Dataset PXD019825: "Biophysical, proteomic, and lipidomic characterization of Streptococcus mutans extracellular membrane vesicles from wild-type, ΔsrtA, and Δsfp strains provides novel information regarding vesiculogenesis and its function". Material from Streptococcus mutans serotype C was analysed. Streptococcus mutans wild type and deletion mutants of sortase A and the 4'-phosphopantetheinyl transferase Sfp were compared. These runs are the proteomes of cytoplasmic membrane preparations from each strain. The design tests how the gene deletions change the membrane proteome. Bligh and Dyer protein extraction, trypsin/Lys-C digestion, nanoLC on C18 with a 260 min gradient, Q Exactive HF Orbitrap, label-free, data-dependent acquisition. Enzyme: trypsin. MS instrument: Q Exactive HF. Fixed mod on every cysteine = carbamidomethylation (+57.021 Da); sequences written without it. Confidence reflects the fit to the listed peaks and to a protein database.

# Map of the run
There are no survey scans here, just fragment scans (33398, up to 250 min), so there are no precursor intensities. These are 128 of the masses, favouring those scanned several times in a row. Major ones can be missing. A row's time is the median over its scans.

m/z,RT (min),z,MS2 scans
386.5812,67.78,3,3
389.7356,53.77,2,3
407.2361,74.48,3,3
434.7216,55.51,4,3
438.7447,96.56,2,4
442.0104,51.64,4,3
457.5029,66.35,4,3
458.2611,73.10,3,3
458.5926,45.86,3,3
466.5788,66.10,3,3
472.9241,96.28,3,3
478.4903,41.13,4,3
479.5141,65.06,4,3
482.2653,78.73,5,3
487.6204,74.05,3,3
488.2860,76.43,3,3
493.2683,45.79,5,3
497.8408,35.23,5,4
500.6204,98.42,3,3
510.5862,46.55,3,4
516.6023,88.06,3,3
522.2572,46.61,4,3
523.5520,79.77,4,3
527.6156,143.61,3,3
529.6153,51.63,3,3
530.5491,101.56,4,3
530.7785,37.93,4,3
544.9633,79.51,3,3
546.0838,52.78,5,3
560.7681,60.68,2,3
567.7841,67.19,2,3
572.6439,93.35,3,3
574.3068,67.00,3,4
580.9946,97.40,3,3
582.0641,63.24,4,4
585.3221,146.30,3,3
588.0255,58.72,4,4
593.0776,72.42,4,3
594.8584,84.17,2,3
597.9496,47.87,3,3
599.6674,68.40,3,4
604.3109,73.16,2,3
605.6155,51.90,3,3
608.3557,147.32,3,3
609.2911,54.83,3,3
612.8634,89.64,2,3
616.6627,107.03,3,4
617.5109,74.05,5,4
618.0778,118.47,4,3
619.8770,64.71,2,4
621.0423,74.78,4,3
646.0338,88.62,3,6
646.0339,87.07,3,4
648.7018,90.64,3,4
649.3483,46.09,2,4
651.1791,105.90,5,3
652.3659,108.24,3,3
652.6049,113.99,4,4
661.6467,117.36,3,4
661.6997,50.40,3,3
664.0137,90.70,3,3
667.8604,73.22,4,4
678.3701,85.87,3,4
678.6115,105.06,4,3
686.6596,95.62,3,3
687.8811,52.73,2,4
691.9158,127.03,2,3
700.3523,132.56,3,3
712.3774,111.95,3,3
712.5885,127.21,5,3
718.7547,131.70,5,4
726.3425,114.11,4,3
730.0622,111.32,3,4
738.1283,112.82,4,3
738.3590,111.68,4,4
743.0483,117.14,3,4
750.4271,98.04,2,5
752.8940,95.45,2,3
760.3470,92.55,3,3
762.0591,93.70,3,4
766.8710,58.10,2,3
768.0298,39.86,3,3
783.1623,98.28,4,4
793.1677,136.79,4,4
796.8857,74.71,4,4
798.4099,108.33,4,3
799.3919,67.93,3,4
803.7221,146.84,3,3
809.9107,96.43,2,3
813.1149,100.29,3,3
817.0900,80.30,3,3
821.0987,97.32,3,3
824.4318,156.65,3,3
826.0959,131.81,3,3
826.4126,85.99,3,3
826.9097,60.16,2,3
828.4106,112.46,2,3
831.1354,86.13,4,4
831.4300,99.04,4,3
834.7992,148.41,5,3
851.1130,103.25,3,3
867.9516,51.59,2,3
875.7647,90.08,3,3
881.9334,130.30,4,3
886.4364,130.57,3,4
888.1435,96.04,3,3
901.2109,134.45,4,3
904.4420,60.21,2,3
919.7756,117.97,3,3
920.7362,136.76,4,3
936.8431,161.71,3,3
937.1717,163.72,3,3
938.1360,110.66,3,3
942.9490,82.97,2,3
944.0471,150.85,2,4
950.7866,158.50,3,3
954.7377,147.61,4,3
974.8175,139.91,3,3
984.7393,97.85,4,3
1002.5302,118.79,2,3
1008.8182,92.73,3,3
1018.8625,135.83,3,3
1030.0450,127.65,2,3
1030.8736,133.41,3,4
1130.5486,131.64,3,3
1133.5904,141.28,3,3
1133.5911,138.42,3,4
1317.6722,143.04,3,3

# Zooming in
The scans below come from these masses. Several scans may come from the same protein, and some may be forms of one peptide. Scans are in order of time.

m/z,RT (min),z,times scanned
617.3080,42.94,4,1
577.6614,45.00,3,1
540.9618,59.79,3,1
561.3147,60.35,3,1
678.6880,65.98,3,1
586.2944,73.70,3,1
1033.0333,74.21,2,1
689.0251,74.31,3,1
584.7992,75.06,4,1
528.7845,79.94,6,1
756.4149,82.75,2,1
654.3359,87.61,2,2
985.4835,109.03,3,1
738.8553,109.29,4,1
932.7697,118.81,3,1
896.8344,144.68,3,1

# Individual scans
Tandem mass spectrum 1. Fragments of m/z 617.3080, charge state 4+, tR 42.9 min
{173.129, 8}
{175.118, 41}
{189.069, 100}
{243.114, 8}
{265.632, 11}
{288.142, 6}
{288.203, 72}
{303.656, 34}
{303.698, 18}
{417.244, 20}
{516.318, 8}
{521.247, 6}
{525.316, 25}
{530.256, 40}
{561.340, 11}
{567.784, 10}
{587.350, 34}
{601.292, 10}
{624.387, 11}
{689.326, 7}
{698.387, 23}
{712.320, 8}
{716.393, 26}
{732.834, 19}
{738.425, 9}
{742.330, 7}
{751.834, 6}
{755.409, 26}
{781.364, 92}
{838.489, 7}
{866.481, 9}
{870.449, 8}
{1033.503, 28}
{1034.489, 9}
Rank 1: not identified

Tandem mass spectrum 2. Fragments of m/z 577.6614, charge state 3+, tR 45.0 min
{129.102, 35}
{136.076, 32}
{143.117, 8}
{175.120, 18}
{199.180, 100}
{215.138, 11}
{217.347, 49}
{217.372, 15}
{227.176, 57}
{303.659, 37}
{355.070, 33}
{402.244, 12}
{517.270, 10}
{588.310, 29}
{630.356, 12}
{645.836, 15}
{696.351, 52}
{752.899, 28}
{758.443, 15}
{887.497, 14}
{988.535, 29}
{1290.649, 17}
Rank 1: ILITSGGTTEKIDQVR (confidence 99%)
Protein: Flavoprotein involved in panthothenate metabolism (SMU_1074, Q8DU74)
Explained peaks: [(199.180, "a2"), (227.176, "b2"), (696.351, "y13^2"), (988.535, "y8"), (752.899, "y14^2"), (175.120, "y1"), (1290.649, "y12"), (758.443, "y6"), (645.836, "y12^2"), (887.497, "y7"), (630.356, "y5"), (402.244, "y3"), (215.138, "int. IT"), (517.270, "y4")]

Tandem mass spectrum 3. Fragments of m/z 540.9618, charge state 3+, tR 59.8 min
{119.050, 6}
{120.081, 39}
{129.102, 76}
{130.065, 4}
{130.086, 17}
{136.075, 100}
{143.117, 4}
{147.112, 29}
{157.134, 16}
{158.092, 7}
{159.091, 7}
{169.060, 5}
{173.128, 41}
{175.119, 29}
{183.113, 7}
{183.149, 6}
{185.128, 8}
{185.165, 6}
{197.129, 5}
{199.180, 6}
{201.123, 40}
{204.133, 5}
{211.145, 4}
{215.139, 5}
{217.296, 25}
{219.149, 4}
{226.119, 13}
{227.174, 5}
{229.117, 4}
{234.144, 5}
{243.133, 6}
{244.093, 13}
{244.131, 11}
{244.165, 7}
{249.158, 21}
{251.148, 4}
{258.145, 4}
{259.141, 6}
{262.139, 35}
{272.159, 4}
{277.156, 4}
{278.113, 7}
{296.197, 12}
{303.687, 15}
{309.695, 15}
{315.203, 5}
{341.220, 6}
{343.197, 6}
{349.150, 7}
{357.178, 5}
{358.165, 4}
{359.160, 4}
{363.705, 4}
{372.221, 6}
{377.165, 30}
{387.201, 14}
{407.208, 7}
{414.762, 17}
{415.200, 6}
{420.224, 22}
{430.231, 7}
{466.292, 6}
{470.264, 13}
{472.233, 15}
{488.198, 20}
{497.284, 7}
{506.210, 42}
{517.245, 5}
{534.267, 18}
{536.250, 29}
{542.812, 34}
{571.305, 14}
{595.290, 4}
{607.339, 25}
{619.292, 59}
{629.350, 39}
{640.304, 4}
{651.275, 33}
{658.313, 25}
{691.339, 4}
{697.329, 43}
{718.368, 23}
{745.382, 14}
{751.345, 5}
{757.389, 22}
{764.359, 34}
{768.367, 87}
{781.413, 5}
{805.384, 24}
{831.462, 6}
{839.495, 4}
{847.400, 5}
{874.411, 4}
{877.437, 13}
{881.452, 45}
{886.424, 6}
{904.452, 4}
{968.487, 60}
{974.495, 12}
Rank 1: RRLGYPLLDEMTR with an M+1 precursor (confidence 99%)
Protein: Glycine--tRNA ligase alpha subunit (glyQ, Q8CWY6)
Explained peaks: [(136.075, "Imm-Y"), (629.350, "b5-NH3"), (764.359, "y6"), (542.812, "b9^2"), (651.275, "y5"), (175.119, "y1"), (536.250, "y4"), (607.339, "b10^2"), (877.437, "y7"), (974.495, "y8"), (407.208, "y3"), (158.092, "y1-NH3"), (259.141, "y2-NH3"), (372.221, "b6^2"), (466.292, "b4-NH3"), (839.495, "b7-NH3"), (363.705, "b6-NH3^2")]

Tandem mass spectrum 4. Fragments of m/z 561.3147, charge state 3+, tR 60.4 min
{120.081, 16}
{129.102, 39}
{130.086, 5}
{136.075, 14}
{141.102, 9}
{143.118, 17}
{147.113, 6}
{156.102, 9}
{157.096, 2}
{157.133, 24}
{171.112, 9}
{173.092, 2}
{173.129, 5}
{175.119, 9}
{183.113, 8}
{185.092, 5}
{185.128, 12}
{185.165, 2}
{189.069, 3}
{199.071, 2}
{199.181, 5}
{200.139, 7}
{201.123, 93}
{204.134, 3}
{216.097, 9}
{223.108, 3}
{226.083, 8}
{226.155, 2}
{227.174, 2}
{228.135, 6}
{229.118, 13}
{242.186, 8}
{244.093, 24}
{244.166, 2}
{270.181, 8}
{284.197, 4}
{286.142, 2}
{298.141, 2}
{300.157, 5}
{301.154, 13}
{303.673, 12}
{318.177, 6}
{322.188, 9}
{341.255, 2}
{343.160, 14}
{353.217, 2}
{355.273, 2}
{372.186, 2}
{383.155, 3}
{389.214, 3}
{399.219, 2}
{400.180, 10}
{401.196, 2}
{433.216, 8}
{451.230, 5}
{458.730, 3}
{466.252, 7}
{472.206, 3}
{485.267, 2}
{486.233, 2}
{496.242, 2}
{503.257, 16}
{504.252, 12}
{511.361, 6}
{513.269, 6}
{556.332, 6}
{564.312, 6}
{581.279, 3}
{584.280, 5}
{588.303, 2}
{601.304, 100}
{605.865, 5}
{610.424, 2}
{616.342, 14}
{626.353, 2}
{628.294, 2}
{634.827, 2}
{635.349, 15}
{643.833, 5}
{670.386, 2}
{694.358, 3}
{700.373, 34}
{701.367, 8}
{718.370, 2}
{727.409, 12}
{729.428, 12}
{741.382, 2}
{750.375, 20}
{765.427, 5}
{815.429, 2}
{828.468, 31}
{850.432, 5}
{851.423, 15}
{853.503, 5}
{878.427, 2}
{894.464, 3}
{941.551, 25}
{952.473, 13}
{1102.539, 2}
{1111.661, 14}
Rank 1: DINEVGIIKVPASNGR (confidence 99%)
Protein: Arginine repressor (argR, A0AAX1K169)
Explained peaks: [(601.304, "y6"), (201.123, "a2"), (129.102, "int. VG-CO"), (700.373, "y7"), (828.468, "y8"), (941.551, "y9"), (244.093, "int. NE"), (343.160, "b3"), (1111.661, "y11"), (229.118, "b2"), (301.154, "y6^2"), (504.252, "y5"), (727.409, "y14^2"), (400.180, "int. NEVG"), (175.119, "y1"), (216.097, "int. NE-CO"), (242.186, "int. IK"), (226.083, "int. NE-H2O"), (433.216, "y4"), (270.181, "int. VGI"), (200.139, "int. IN-CO"), (556.332, "y11^2"), (228.135, "int. IN"), (605.865, "y12^2"), (199.181, "int. II-CO"), (584.280, "y6-NH3"), (284.197, "int. GII"), (472.206, "b4"), (157.096, "int. VG"), (741.382, "b7"), (355.273, "int. IIK"), (227.174, "int. II"), (670.386, "y13^2"), (628.294, "b6"), (341.255, "int. IKV"), (286.142, "int. EVG")]
Probably co-isolated: GLTTDAIEFR (2+), giving b2 171.112, y2 322.188, y3 451.230, y4 564.312, y5 635.349, y6 750.375, y7 851.423, y8 952.473

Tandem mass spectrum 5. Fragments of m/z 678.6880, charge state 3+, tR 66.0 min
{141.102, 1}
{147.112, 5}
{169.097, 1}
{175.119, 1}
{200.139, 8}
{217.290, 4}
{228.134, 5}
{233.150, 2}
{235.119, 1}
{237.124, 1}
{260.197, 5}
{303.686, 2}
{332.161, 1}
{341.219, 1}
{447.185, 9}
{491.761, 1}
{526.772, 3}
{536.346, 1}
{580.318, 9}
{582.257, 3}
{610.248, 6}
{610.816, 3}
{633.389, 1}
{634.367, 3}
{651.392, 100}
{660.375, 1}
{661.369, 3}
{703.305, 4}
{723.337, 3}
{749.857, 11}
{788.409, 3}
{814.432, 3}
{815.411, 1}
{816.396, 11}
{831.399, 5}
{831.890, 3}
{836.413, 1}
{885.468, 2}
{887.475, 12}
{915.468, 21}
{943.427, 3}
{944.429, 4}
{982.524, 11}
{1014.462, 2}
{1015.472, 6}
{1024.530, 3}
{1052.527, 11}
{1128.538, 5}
Rank 1: RCLEGSLVHPAYDYILK (confidence 99%)
Protein: Glycine--tRNA ligase alpha subunit (glyQ, Q8CWY6)
Explained peaks: [(915.468, "b8"), (887.475, "a8"), (1052.527, "b9"), (749.857, "b13^2"), (816.396, "b7"), (982.524, "y8"), (447.185, "int. PAYD"), (610.248, "int. PAYDY"), (147.112, "y1"), (831.399, "b14^2"), (260.197, "y2"), (703.305, "b6"), (788.409, "a7"), (723.337, "int. PAYDYI"), (1024.530, "a9"), (610.816, "b11^2"), (526.772, "b9^2"), (814.432, "y6"), (885.468, "y7"), (536.346, "y4"), (491.761, "y8^2"), (332.161, "int. PAY")]

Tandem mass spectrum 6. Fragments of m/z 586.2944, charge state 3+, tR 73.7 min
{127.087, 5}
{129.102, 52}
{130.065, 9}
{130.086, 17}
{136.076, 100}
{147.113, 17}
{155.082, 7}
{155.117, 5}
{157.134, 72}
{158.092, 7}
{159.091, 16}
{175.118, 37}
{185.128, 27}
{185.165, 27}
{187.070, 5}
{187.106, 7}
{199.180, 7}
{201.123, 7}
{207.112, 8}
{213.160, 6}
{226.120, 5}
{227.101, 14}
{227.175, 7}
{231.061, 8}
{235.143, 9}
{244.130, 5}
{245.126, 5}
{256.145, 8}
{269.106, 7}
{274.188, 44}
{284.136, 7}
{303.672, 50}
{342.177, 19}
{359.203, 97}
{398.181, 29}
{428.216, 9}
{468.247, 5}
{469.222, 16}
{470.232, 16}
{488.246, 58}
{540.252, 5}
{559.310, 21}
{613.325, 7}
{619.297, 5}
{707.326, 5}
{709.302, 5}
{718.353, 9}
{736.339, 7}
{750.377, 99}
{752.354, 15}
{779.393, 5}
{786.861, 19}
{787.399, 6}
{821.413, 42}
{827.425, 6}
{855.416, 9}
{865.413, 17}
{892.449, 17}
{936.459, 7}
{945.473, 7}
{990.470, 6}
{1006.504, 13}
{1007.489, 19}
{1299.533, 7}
Rank 1: AIGPEPWNAAYVEPSR (confidence 99%)
Protein: Glycine--tRNA ligase alpha subunit (glyQ, Q8CWY6)
Explained peaks: [(136.076, "Imm-Y"), (750.377, "y6"), (359.203, "y3"), (157.134, "a2"), (488.246, "y4"), (821.413, "y7"), (175.118, "y1"), (398.181, "int. PWN"), (185.128, "b2"), (342.177, "y3-NH3"), (1007.489, "b10"), (865.413, "b8"), (892.449, "y8"), (469.222, "int. PWNA"), (470.232, "y4-H2O"), (159.091, "Imm-W"), (227.101, "int. PE"), (1006.504, "y9"), (256.145, "int. PW-CO"), (155.082, "int. GP"), (158.092, "y1-NH3"), (284.136, "int. PW"), (936.459, "b9"), (990.470, "b10-NH3"), (468.247, "b5"), (540.252, "int. PWNAA"), (127.087, "int. GP-CO"), (245.126, "y2-NH3")]

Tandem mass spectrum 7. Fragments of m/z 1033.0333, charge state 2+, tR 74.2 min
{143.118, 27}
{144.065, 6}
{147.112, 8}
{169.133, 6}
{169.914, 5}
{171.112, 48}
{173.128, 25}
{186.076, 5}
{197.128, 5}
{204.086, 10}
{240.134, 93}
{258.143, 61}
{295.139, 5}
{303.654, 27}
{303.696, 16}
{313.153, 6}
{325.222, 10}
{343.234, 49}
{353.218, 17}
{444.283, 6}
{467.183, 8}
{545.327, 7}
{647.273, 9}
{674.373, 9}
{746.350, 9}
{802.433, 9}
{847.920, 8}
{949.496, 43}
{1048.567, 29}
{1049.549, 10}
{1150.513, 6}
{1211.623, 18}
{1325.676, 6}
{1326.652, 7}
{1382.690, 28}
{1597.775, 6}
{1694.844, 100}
Rank 1: AVSIPSQGNYVFQETTPVK (confidence 99%)
Protein: Putative 40K cell wall protein (D4AHF2)
Explained peaks: [(1694.844, "y15"), (240.134, "b3-H2O"), (258.143, "b3"), (343.234, "y3"), (171.112, "b2"), (949.496, "y8"), (1048.567, "y9"), (1382.690, "y12"), (143.118, "a2"), (1211.623, "y10"), (353.218, "b4-H2O"), (325.222, "y3-H2O"), (802.433, "y7"), (674.373, "y6"), (647.273, "int. PSQGNY"), (847.920, "y15^2"), (147.112, "y1"), (545.327, "y5"), (1325.676, "y11"), (1597.775, "y14"), (313.153, "int. PSQ"), (169.133, "int. PV-CO"), (444.283, "y4"), (295.139, "int. PSQ-H2O"), (197.128, "int. PV")]

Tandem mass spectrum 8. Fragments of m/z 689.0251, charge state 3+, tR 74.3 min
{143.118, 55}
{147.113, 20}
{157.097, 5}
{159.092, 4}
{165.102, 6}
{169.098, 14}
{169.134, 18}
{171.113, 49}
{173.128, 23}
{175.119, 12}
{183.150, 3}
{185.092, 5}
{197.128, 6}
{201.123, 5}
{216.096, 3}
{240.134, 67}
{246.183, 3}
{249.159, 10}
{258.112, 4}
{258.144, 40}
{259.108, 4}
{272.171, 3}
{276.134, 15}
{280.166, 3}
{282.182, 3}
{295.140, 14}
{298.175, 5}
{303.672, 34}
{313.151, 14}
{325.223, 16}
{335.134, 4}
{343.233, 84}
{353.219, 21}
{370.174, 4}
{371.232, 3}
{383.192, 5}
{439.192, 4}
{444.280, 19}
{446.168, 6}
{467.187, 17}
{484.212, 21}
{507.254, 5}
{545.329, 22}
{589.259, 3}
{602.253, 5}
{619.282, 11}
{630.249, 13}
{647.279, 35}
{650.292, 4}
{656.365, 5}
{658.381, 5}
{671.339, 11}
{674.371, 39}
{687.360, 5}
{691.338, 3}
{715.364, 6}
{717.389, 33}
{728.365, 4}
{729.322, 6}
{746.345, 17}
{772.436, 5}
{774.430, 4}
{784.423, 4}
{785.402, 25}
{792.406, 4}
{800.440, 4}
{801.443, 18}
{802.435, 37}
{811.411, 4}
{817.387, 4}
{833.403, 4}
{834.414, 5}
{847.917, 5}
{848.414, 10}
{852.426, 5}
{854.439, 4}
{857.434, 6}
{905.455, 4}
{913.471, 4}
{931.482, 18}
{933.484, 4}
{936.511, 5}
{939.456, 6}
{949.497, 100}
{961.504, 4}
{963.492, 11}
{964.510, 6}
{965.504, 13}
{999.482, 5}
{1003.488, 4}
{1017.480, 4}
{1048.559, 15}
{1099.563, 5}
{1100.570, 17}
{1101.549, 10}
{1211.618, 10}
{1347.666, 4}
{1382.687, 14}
The same neutral mass as scan 7, at another charge and at about the same time. Recurring here: that scan's y5, y6, y7, y8, y9, y10, y12 and y15^2.
Rank 1: AVSIPSQGNYVFQETTPVK (confidence 99%)
Protein: Putative 40K cell wall protein (D4AHF2)
Explained peaks: [(949.497, "y8"), (343.233, "y3"), (240.134, "b3-H2O"), (143.118, "a2"), (171.113, "b2"), (258.144, "b3"), (674.371, "y6"), (802.435, "y7"), (647.279, "int. PSQGNY"), (785.402, "y7-NH3"), (173.128, "int. SI-CO"), (545.329, "y5"), (484.212, "int. PSQGN"), (353.219, "b4-H2O"), (147.113, "y1"), (444.280, "y4"), (169.134, "int. PV-CO"), (931.482, "y8-H2O"), (325.223, "y3-H2O"), (1048.559, "y9"), (276.134, "int. FQ"), (313.151, "int. PSQ"), (1382.687, "y12"), (295.140, "int. PSQ-H2O"), (1211.618, "y10"), (197.128, "int. PV"), (939.456, "y17-NH3^2"), (157.097, "int. PS-CO"), (298.175, "int. SIP"), (656.365, "y6-H2O"), (201.123, "int. SI"), (999.482, "b10-H2O"), (847.917, "y15^2"), (185.092, "int. PS"), (335.134, "int. GNY"), (854.439, "b9"), (370.174, "int. PSQG"), (1017.480, "b10"), (784.423, "y7-H2O"), (246.183, "y2"), (371.232, "b4"), (280.166, "int. SIP-H2O"), (216.096, "int. SQ")]
Probably co-isolated: RLTQMGIYPAVDPLASSSR (3+), giving y1 175.119, y5 507.254, b6 687.360, y7 717.389, b7 800.440

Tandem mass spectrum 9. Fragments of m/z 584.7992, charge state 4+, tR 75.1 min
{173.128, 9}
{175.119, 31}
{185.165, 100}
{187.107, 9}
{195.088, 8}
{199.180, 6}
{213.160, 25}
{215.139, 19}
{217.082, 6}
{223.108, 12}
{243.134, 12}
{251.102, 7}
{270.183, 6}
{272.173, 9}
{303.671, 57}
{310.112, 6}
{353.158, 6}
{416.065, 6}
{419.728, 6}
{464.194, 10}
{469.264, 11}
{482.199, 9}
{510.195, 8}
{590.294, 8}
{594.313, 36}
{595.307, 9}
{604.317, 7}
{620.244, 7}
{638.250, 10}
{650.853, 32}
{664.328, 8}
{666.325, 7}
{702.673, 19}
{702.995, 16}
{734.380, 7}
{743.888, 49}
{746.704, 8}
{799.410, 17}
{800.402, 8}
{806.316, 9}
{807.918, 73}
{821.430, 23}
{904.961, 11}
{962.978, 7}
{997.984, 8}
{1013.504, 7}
Rank 1: VLEADGHQWISYVSYSGIRR (confidence 99%)
Protein: Putative 40K cell wall protein (D4AHF2)
Explained peaks: [(185.165, "a2"), (807.918, "y13^2"), (743.888, "y12^2"), (594.313, "y10^2"), (650.853, "y11^2"), (175.119, "y1"), (213.160, "b2"), (821.430, "y7-NH3"), (215.139, "int. LE-CO"), (799.410, "y13-NH3^2"), (243.134, "int. LE"), (223.108, "int. SY-CO"), (469.264, "y8^2"), (904.961, "y15^2"), (187.107, "int. VS"), (195.088, "int. GH"), (997.984, "y17^2"), (734.380, "y6-NH3"), (251.102, "int. SY"), (419.728, "y7^2"), (310.112, "int. DGH")]

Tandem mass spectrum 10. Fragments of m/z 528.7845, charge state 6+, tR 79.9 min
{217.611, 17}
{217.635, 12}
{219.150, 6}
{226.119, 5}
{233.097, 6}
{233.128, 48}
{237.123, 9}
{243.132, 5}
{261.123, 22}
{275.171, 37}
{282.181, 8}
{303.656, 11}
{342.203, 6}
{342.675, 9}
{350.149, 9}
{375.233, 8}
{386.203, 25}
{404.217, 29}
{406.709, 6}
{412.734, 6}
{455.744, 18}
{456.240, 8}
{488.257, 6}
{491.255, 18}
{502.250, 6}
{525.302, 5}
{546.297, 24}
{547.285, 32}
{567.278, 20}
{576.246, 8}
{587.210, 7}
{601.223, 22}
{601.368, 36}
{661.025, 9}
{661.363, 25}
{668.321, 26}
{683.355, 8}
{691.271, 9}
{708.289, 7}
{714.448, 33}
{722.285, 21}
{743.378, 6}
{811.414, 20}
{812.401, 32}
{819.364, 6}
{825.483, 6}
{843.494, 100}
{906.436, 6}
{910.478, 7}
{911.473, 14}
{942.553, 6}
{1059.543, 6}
Rank 1: unidentified

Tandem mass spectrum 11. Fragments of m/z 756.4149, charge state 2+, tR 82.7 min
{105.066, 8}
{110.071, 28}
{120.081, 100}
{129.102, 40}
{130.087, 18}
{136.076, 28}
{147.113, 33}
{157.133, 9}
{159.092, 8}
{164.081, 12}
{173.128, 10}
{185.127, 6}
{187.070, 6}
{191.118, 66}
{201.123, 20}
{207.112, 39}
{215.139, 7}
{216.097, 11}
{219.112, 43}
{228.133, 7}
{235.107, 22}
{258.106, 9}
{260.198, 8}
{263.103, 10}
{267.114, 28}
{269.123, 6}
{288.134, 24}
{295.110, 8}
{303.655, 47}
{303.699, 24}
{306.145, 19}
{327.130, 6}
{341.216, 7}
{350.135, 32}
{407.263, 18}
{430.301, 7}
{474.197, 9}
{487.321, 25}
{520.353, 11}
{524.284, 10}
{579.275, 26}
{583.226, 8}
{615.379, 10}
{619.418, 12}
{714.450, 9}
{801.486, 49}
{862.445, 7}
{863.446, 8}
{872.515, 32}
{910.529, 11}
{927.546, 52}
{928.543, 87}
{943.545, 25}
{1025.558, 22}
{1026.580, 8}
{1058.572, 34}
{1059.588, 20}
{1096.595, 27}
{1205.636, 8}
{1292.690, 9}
Rank 1: ISSQADYQVLFLK (confidence 90%)
Protein: Flavoprotein involved in panthothenate metabolism (SMU_1074, Q8DU74)
Explained peaks: [(120.081, "Imm-F"), (129.102, "y1-H2O"), (147.113, "y1"), (350.135, "int. ADY"), (136.076, "Imm-Y"), (1096.595, "y9"), (1025.558, "y8"), (201.123, "b2"), (130.087, "y1-NH3"), (407.263, "y3"), (619.418, "y5"), (520.353, "y4"), (910.529, "y7"), (173.128, "a2"), (260.198, "y2"), (341.216, "int. QVL")]

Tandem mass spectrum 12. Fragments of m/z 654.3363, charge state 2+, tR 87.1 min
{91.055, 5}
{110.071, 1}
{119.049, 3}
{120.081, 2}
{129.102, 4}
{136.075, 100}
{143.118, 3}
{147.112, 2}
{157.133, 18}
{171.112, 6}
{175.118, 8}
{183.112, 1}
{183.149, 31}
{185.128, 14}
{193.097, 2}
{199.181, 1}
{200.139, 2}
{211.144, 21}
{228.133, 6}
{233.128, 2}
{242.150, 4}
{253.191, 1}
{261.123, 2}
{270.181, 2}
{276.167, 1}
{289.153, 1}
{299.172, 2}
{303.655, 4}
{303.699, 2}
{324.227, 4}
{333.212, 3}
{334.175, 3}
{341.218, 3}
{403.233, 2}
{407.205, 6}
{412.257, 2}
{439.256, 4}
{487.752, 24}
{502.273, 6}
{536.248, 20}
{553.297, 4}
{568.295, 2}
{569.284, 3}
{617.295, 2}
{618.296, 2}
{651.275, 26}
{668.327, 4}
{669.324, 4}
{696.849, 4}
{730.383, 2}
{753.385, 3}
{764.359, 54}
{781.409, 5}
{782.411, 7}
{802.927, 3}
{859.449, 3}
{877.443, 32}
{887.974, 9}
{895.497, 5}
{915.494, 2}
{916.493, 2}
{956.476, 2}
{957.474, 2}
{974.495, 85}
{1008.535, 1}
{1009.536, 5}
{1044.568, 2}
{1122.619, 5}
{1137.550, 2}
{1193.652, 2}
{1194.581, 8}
Rank 1: LGYPLLDEMTR (confidence 99%)
Protein: Glycine--tRNA ligase alpha subunit (glyQ, Q8CWY6)
Explained peaks: [(136.075, "Imm-Y"), (974.495, "y8"), (764.359, "y6"), (877.443, "y7"), (183.149, "int. PL-CO"), (651.275, "y5"), (487.752, "y8^2"), (211.144, "int. PL"), (536.248, "y4"), (175.118, "y1"), (1194.581, "y10"), (171.112, "b2"), (407.205, "y3"), (439.256, "int. PLLD"), (324.227, "int. PLL"), (334.175, "b3"), (569.284, "y9^2"), (143.118, "a2"), (233.128, "int. YP-CO"), (261.123, "int. YP"), (1137.550, "y9"), (957.474, "y8-NH3"), (568.295, "int. PLLDE"), (956.476, "y8-H2O"), (276.167, "y2")]

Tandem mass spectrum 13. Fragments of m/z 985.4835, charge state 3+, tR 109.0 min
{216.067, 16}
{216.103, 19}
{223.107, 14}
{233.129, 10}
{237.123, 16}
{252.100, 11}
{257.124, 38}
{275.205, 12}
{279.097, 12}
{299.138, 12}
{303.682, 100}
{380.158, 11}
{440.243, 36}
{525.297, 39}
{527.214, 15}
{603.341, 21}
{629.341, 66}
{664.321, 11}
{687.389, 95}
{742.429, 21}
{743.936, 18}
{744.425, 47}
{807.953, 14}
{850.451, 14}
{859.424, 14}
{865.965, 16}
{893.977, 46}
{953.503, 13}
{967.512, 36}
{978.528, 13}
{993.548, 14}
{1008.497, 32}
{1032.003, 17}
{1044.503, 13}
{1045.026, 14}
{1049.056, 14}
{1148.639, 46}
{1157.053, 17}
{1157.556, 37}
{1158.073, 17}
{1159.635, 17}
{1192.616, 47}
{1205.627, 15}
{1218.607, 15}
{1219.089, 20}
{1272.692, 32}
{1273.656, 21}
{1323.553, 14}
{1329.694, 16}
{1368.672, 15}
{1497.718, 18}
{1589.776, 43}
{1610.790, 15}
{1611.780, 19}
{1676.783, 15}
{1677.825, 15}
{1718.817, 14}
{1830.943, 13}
Rank 1: YSFEISNQEMLLENFEKFEAEAKR with an M+2 precursor (confidence 85%)
Protein: Glycine--tRNA ligase alpha subunit (glyQ, Q8CWY6)
Explained peaks: [(1157.556, "y19^2+i"), (1611.780, "y13+i"), (1497.718, "y12"), (1157.053, "y19^2"), (1610.790, "y13"), (1368.672, "y11"), (527.214, "b4"), (850.451, "y7"), (223.107, "a2"), (978.528, "y8"), (380.158, "b3-H2O")]

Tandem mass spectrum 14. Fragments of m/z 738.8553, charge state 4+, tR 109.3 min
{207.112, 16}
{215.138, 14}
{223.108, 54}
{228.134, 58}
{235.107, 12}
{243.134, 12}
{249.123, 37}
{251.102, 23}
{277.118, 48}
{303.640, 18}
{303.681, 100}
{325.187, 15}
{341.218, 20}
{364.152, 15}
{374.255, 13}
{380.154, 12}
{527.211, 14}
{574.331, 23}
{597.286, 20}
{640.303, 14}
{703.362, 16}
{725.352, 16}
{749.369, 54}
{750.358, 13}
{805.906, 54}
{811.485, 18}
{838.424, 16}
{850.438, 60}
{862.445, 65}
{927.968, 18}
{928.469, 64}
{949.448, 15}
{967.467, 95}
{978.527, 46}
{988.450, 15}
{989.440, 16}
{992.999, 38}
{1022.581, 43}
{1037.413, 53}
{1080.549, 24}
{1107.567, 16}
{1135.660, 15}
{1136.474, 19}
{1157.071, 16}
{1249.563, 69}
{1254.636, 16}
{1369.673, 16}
Rank 1: YSFEISNQEMLLENFEKFEAEAKR (confidence 99%)
Protein: Glycine--tRNA ligase alpha subunit (glyQ, Q8CWY6)
Explained peaks: [(862.445, "y14^2"), (850.438, "y7"), (223.108, "a2"), (749.369, "y12^2"), (805.906, "y13^2"), (978.527, "y8"), (251.102, "b2"), (574.331, "y5"), (927.968, "y15^2"), (1107.567, "y9"), (1157.071, "y19^2"), (1254.636, "y10"), (703.362, "y6"), (527.211, "b4"), (640.303, "b5"), (374.255, "y3"), (380.154, "b3-H2O")]

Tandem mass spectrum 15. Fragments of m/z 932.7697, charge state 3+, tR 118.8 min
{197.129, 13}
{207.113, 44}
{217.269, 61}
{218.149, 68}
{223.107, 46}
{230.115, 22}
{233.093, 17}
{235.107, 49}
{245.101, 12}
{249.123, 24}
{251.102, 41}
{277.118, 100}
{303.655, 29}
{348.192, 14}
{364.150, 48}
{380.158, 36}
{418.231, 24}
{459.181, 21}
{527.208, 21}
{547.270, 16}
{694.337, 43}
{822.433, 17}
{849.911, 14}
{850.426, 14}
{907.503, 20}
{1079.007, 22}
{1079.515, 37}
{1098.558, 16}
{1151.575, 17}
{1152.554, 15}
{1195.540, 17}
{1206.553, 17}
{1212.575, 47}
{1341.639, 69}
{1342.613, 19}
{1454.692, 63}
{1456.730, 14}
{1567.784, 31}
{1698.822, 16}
Against scan 14, this peptide measures about 156.10 Da lighter. Shared peaks include scan 14's b2 and b4. Shifted by that mass: scan 14's y3 to 218.149 (y2 here), y5 to 418.231 (y4 here), y6 to 547.270 (y5 here), y7 to 694.337 (y6 here), y8 to 822.433 (y7 here).
Rank 1: YSFEISNQEMLLENFEKFEAEAK (confidence 99%)
Protein: Glycine--tRNA ligase alpha subunit (glyQ, Q8CWY6)
Explained peaks: [(277.118, "int. FE"), (1341.639, "y11"), (218.149, "y2"), (1454.692, "y12"), (235.107, "int. SF"), (364.150, "int. SFE"), (1212.575, "y10"), (223.107, "a2"), (207.113, "int. SF-CO"), (694.337, "y6"), (251.102, "b2"), (1079.515, "y18^2+i"), (380.158, "b3-H2O"), (1567.784, "y13"), (418.231, "y4"), (249.123, "int. FE-CO"), (1079.007, "y18^2"), (527.208, "b4"), (459.181, "int. SNQE"), (1342.613, "b11"), (233.093, "b2-H2O"), (822.433, "y7"), (1195.540, "y10-NH3"), (1098.558, "y9"), (547.270, "y5"), (1698.822, "y14"), (849.911, "y14^2")]

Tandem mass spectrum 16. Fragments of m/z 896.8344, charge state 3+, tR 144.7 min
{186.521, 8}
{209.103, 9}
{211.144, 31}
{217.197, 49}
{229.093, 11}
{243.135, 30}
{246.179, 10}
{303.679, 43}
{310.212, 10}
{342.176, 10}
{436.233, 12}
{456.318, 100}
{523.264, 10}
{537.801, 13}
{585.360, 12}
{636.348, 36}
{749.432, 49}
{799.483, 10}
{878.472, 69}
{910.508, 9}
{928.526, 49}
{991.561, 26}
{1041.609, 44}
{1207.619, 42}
Rank 1: HANLSIIEITDVNNLIETLEPLVK (confidence 99%)
Protein: Flavoprotein involved in panthothenate metabolism (SMU_1074, Q8DU74)
Explained peaks: [(456.318, "y4"), (878.472, "b8"), (928.526, "y8"), (749.432, "b7"), (1041.609, "y9"), (1207.619, "b11"), (636.348, "b6"), (211.144, "int. PL"), (243.135, "int. IE"), (991.561, "b9"), (537.801, "b10-H2O^2"), (436.233, "b4"), (585.360, "y5"), (229.093, "int. NN"), (523.264, "b5"), (799.483, "y7"), (342.176, "int. NNL"), (310.212, "int. PLV"), (246.179, "y2"), (910.508, "y8-H2O"), (209.103, "b2")]

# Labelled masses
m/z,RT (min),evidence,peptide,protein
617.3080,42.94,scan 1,unknown,-
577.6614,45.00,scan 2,ILITSGGTTEKIDQVR,Flavoprotein involved in panthothenate metabolism (Q8DU74)
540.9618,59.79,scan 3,RRLGYPLLDEMTR with an M+1 precursor,glyQ
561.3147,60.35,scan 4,DINEVGIIKVPASNGR,argR
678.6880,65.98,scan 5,RCLEGSLVHPAYDYILK,glyQ
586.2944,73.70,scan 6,AIGPEPWNAAYVEPSR,glyQ
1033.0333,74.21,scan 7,AVSIPSQGNYVFQETTPVK,Putative 40K cell wall protein (D4AHF2)
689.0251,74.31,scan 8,AVSIPSQGNYVFQETTPVK,Putative 40K cell wall protein (D4AHF2)
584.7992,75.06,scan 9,VLEADGHQWISYVSYSGIRR,Putative 40K cell wall protein (D4AHF2)
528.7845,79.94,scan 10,unknown,-
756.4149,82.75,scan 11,ISSQADYQVLFLK,Flavoprotein involved in panthothenate metabolism (Q8DU74)
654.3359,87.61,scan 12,LGYPLLDEMTR,glyQ
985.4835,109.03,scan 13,YSFEISNQEMLLENFEKFEAEAKR with an M+2 precursor,glyQ
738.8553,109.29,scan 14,YSFEISNQEMLLENFEKFEAEAKR,glyQ
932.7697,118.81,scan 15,YSFEISNQEMLLENFEKFEAEAK,glyQ
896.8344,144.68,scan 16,HANLSIIEITDVNNLIETLEPLVK,Flavoprotein involved in panthothenate metabolism (Q8DU74)

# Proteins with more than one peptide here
- Scans 2, 11 and 16: 3 peptides of Flavoprotein involved in panthothenate metabolism (SMU_1074, Q8DU74). These scans cover residues 3-18, 57-80 and 124-136 of its 228 residues.
- Scans 3, 5, 6, 12, 13, 14 and 15: 6 peptides of Glycine--tRNA ligase alpha subunit (glyQ, Q8CWY6). These scans cover residues 46-61, 203-242 and 284-296 of its 305 residues.
- Scans 7, 8 and 9: 2 peptides of Putative 40K cell wall protein (D4AHF2). These scans cover residues 182-200 and 224-243 of its 611 residues.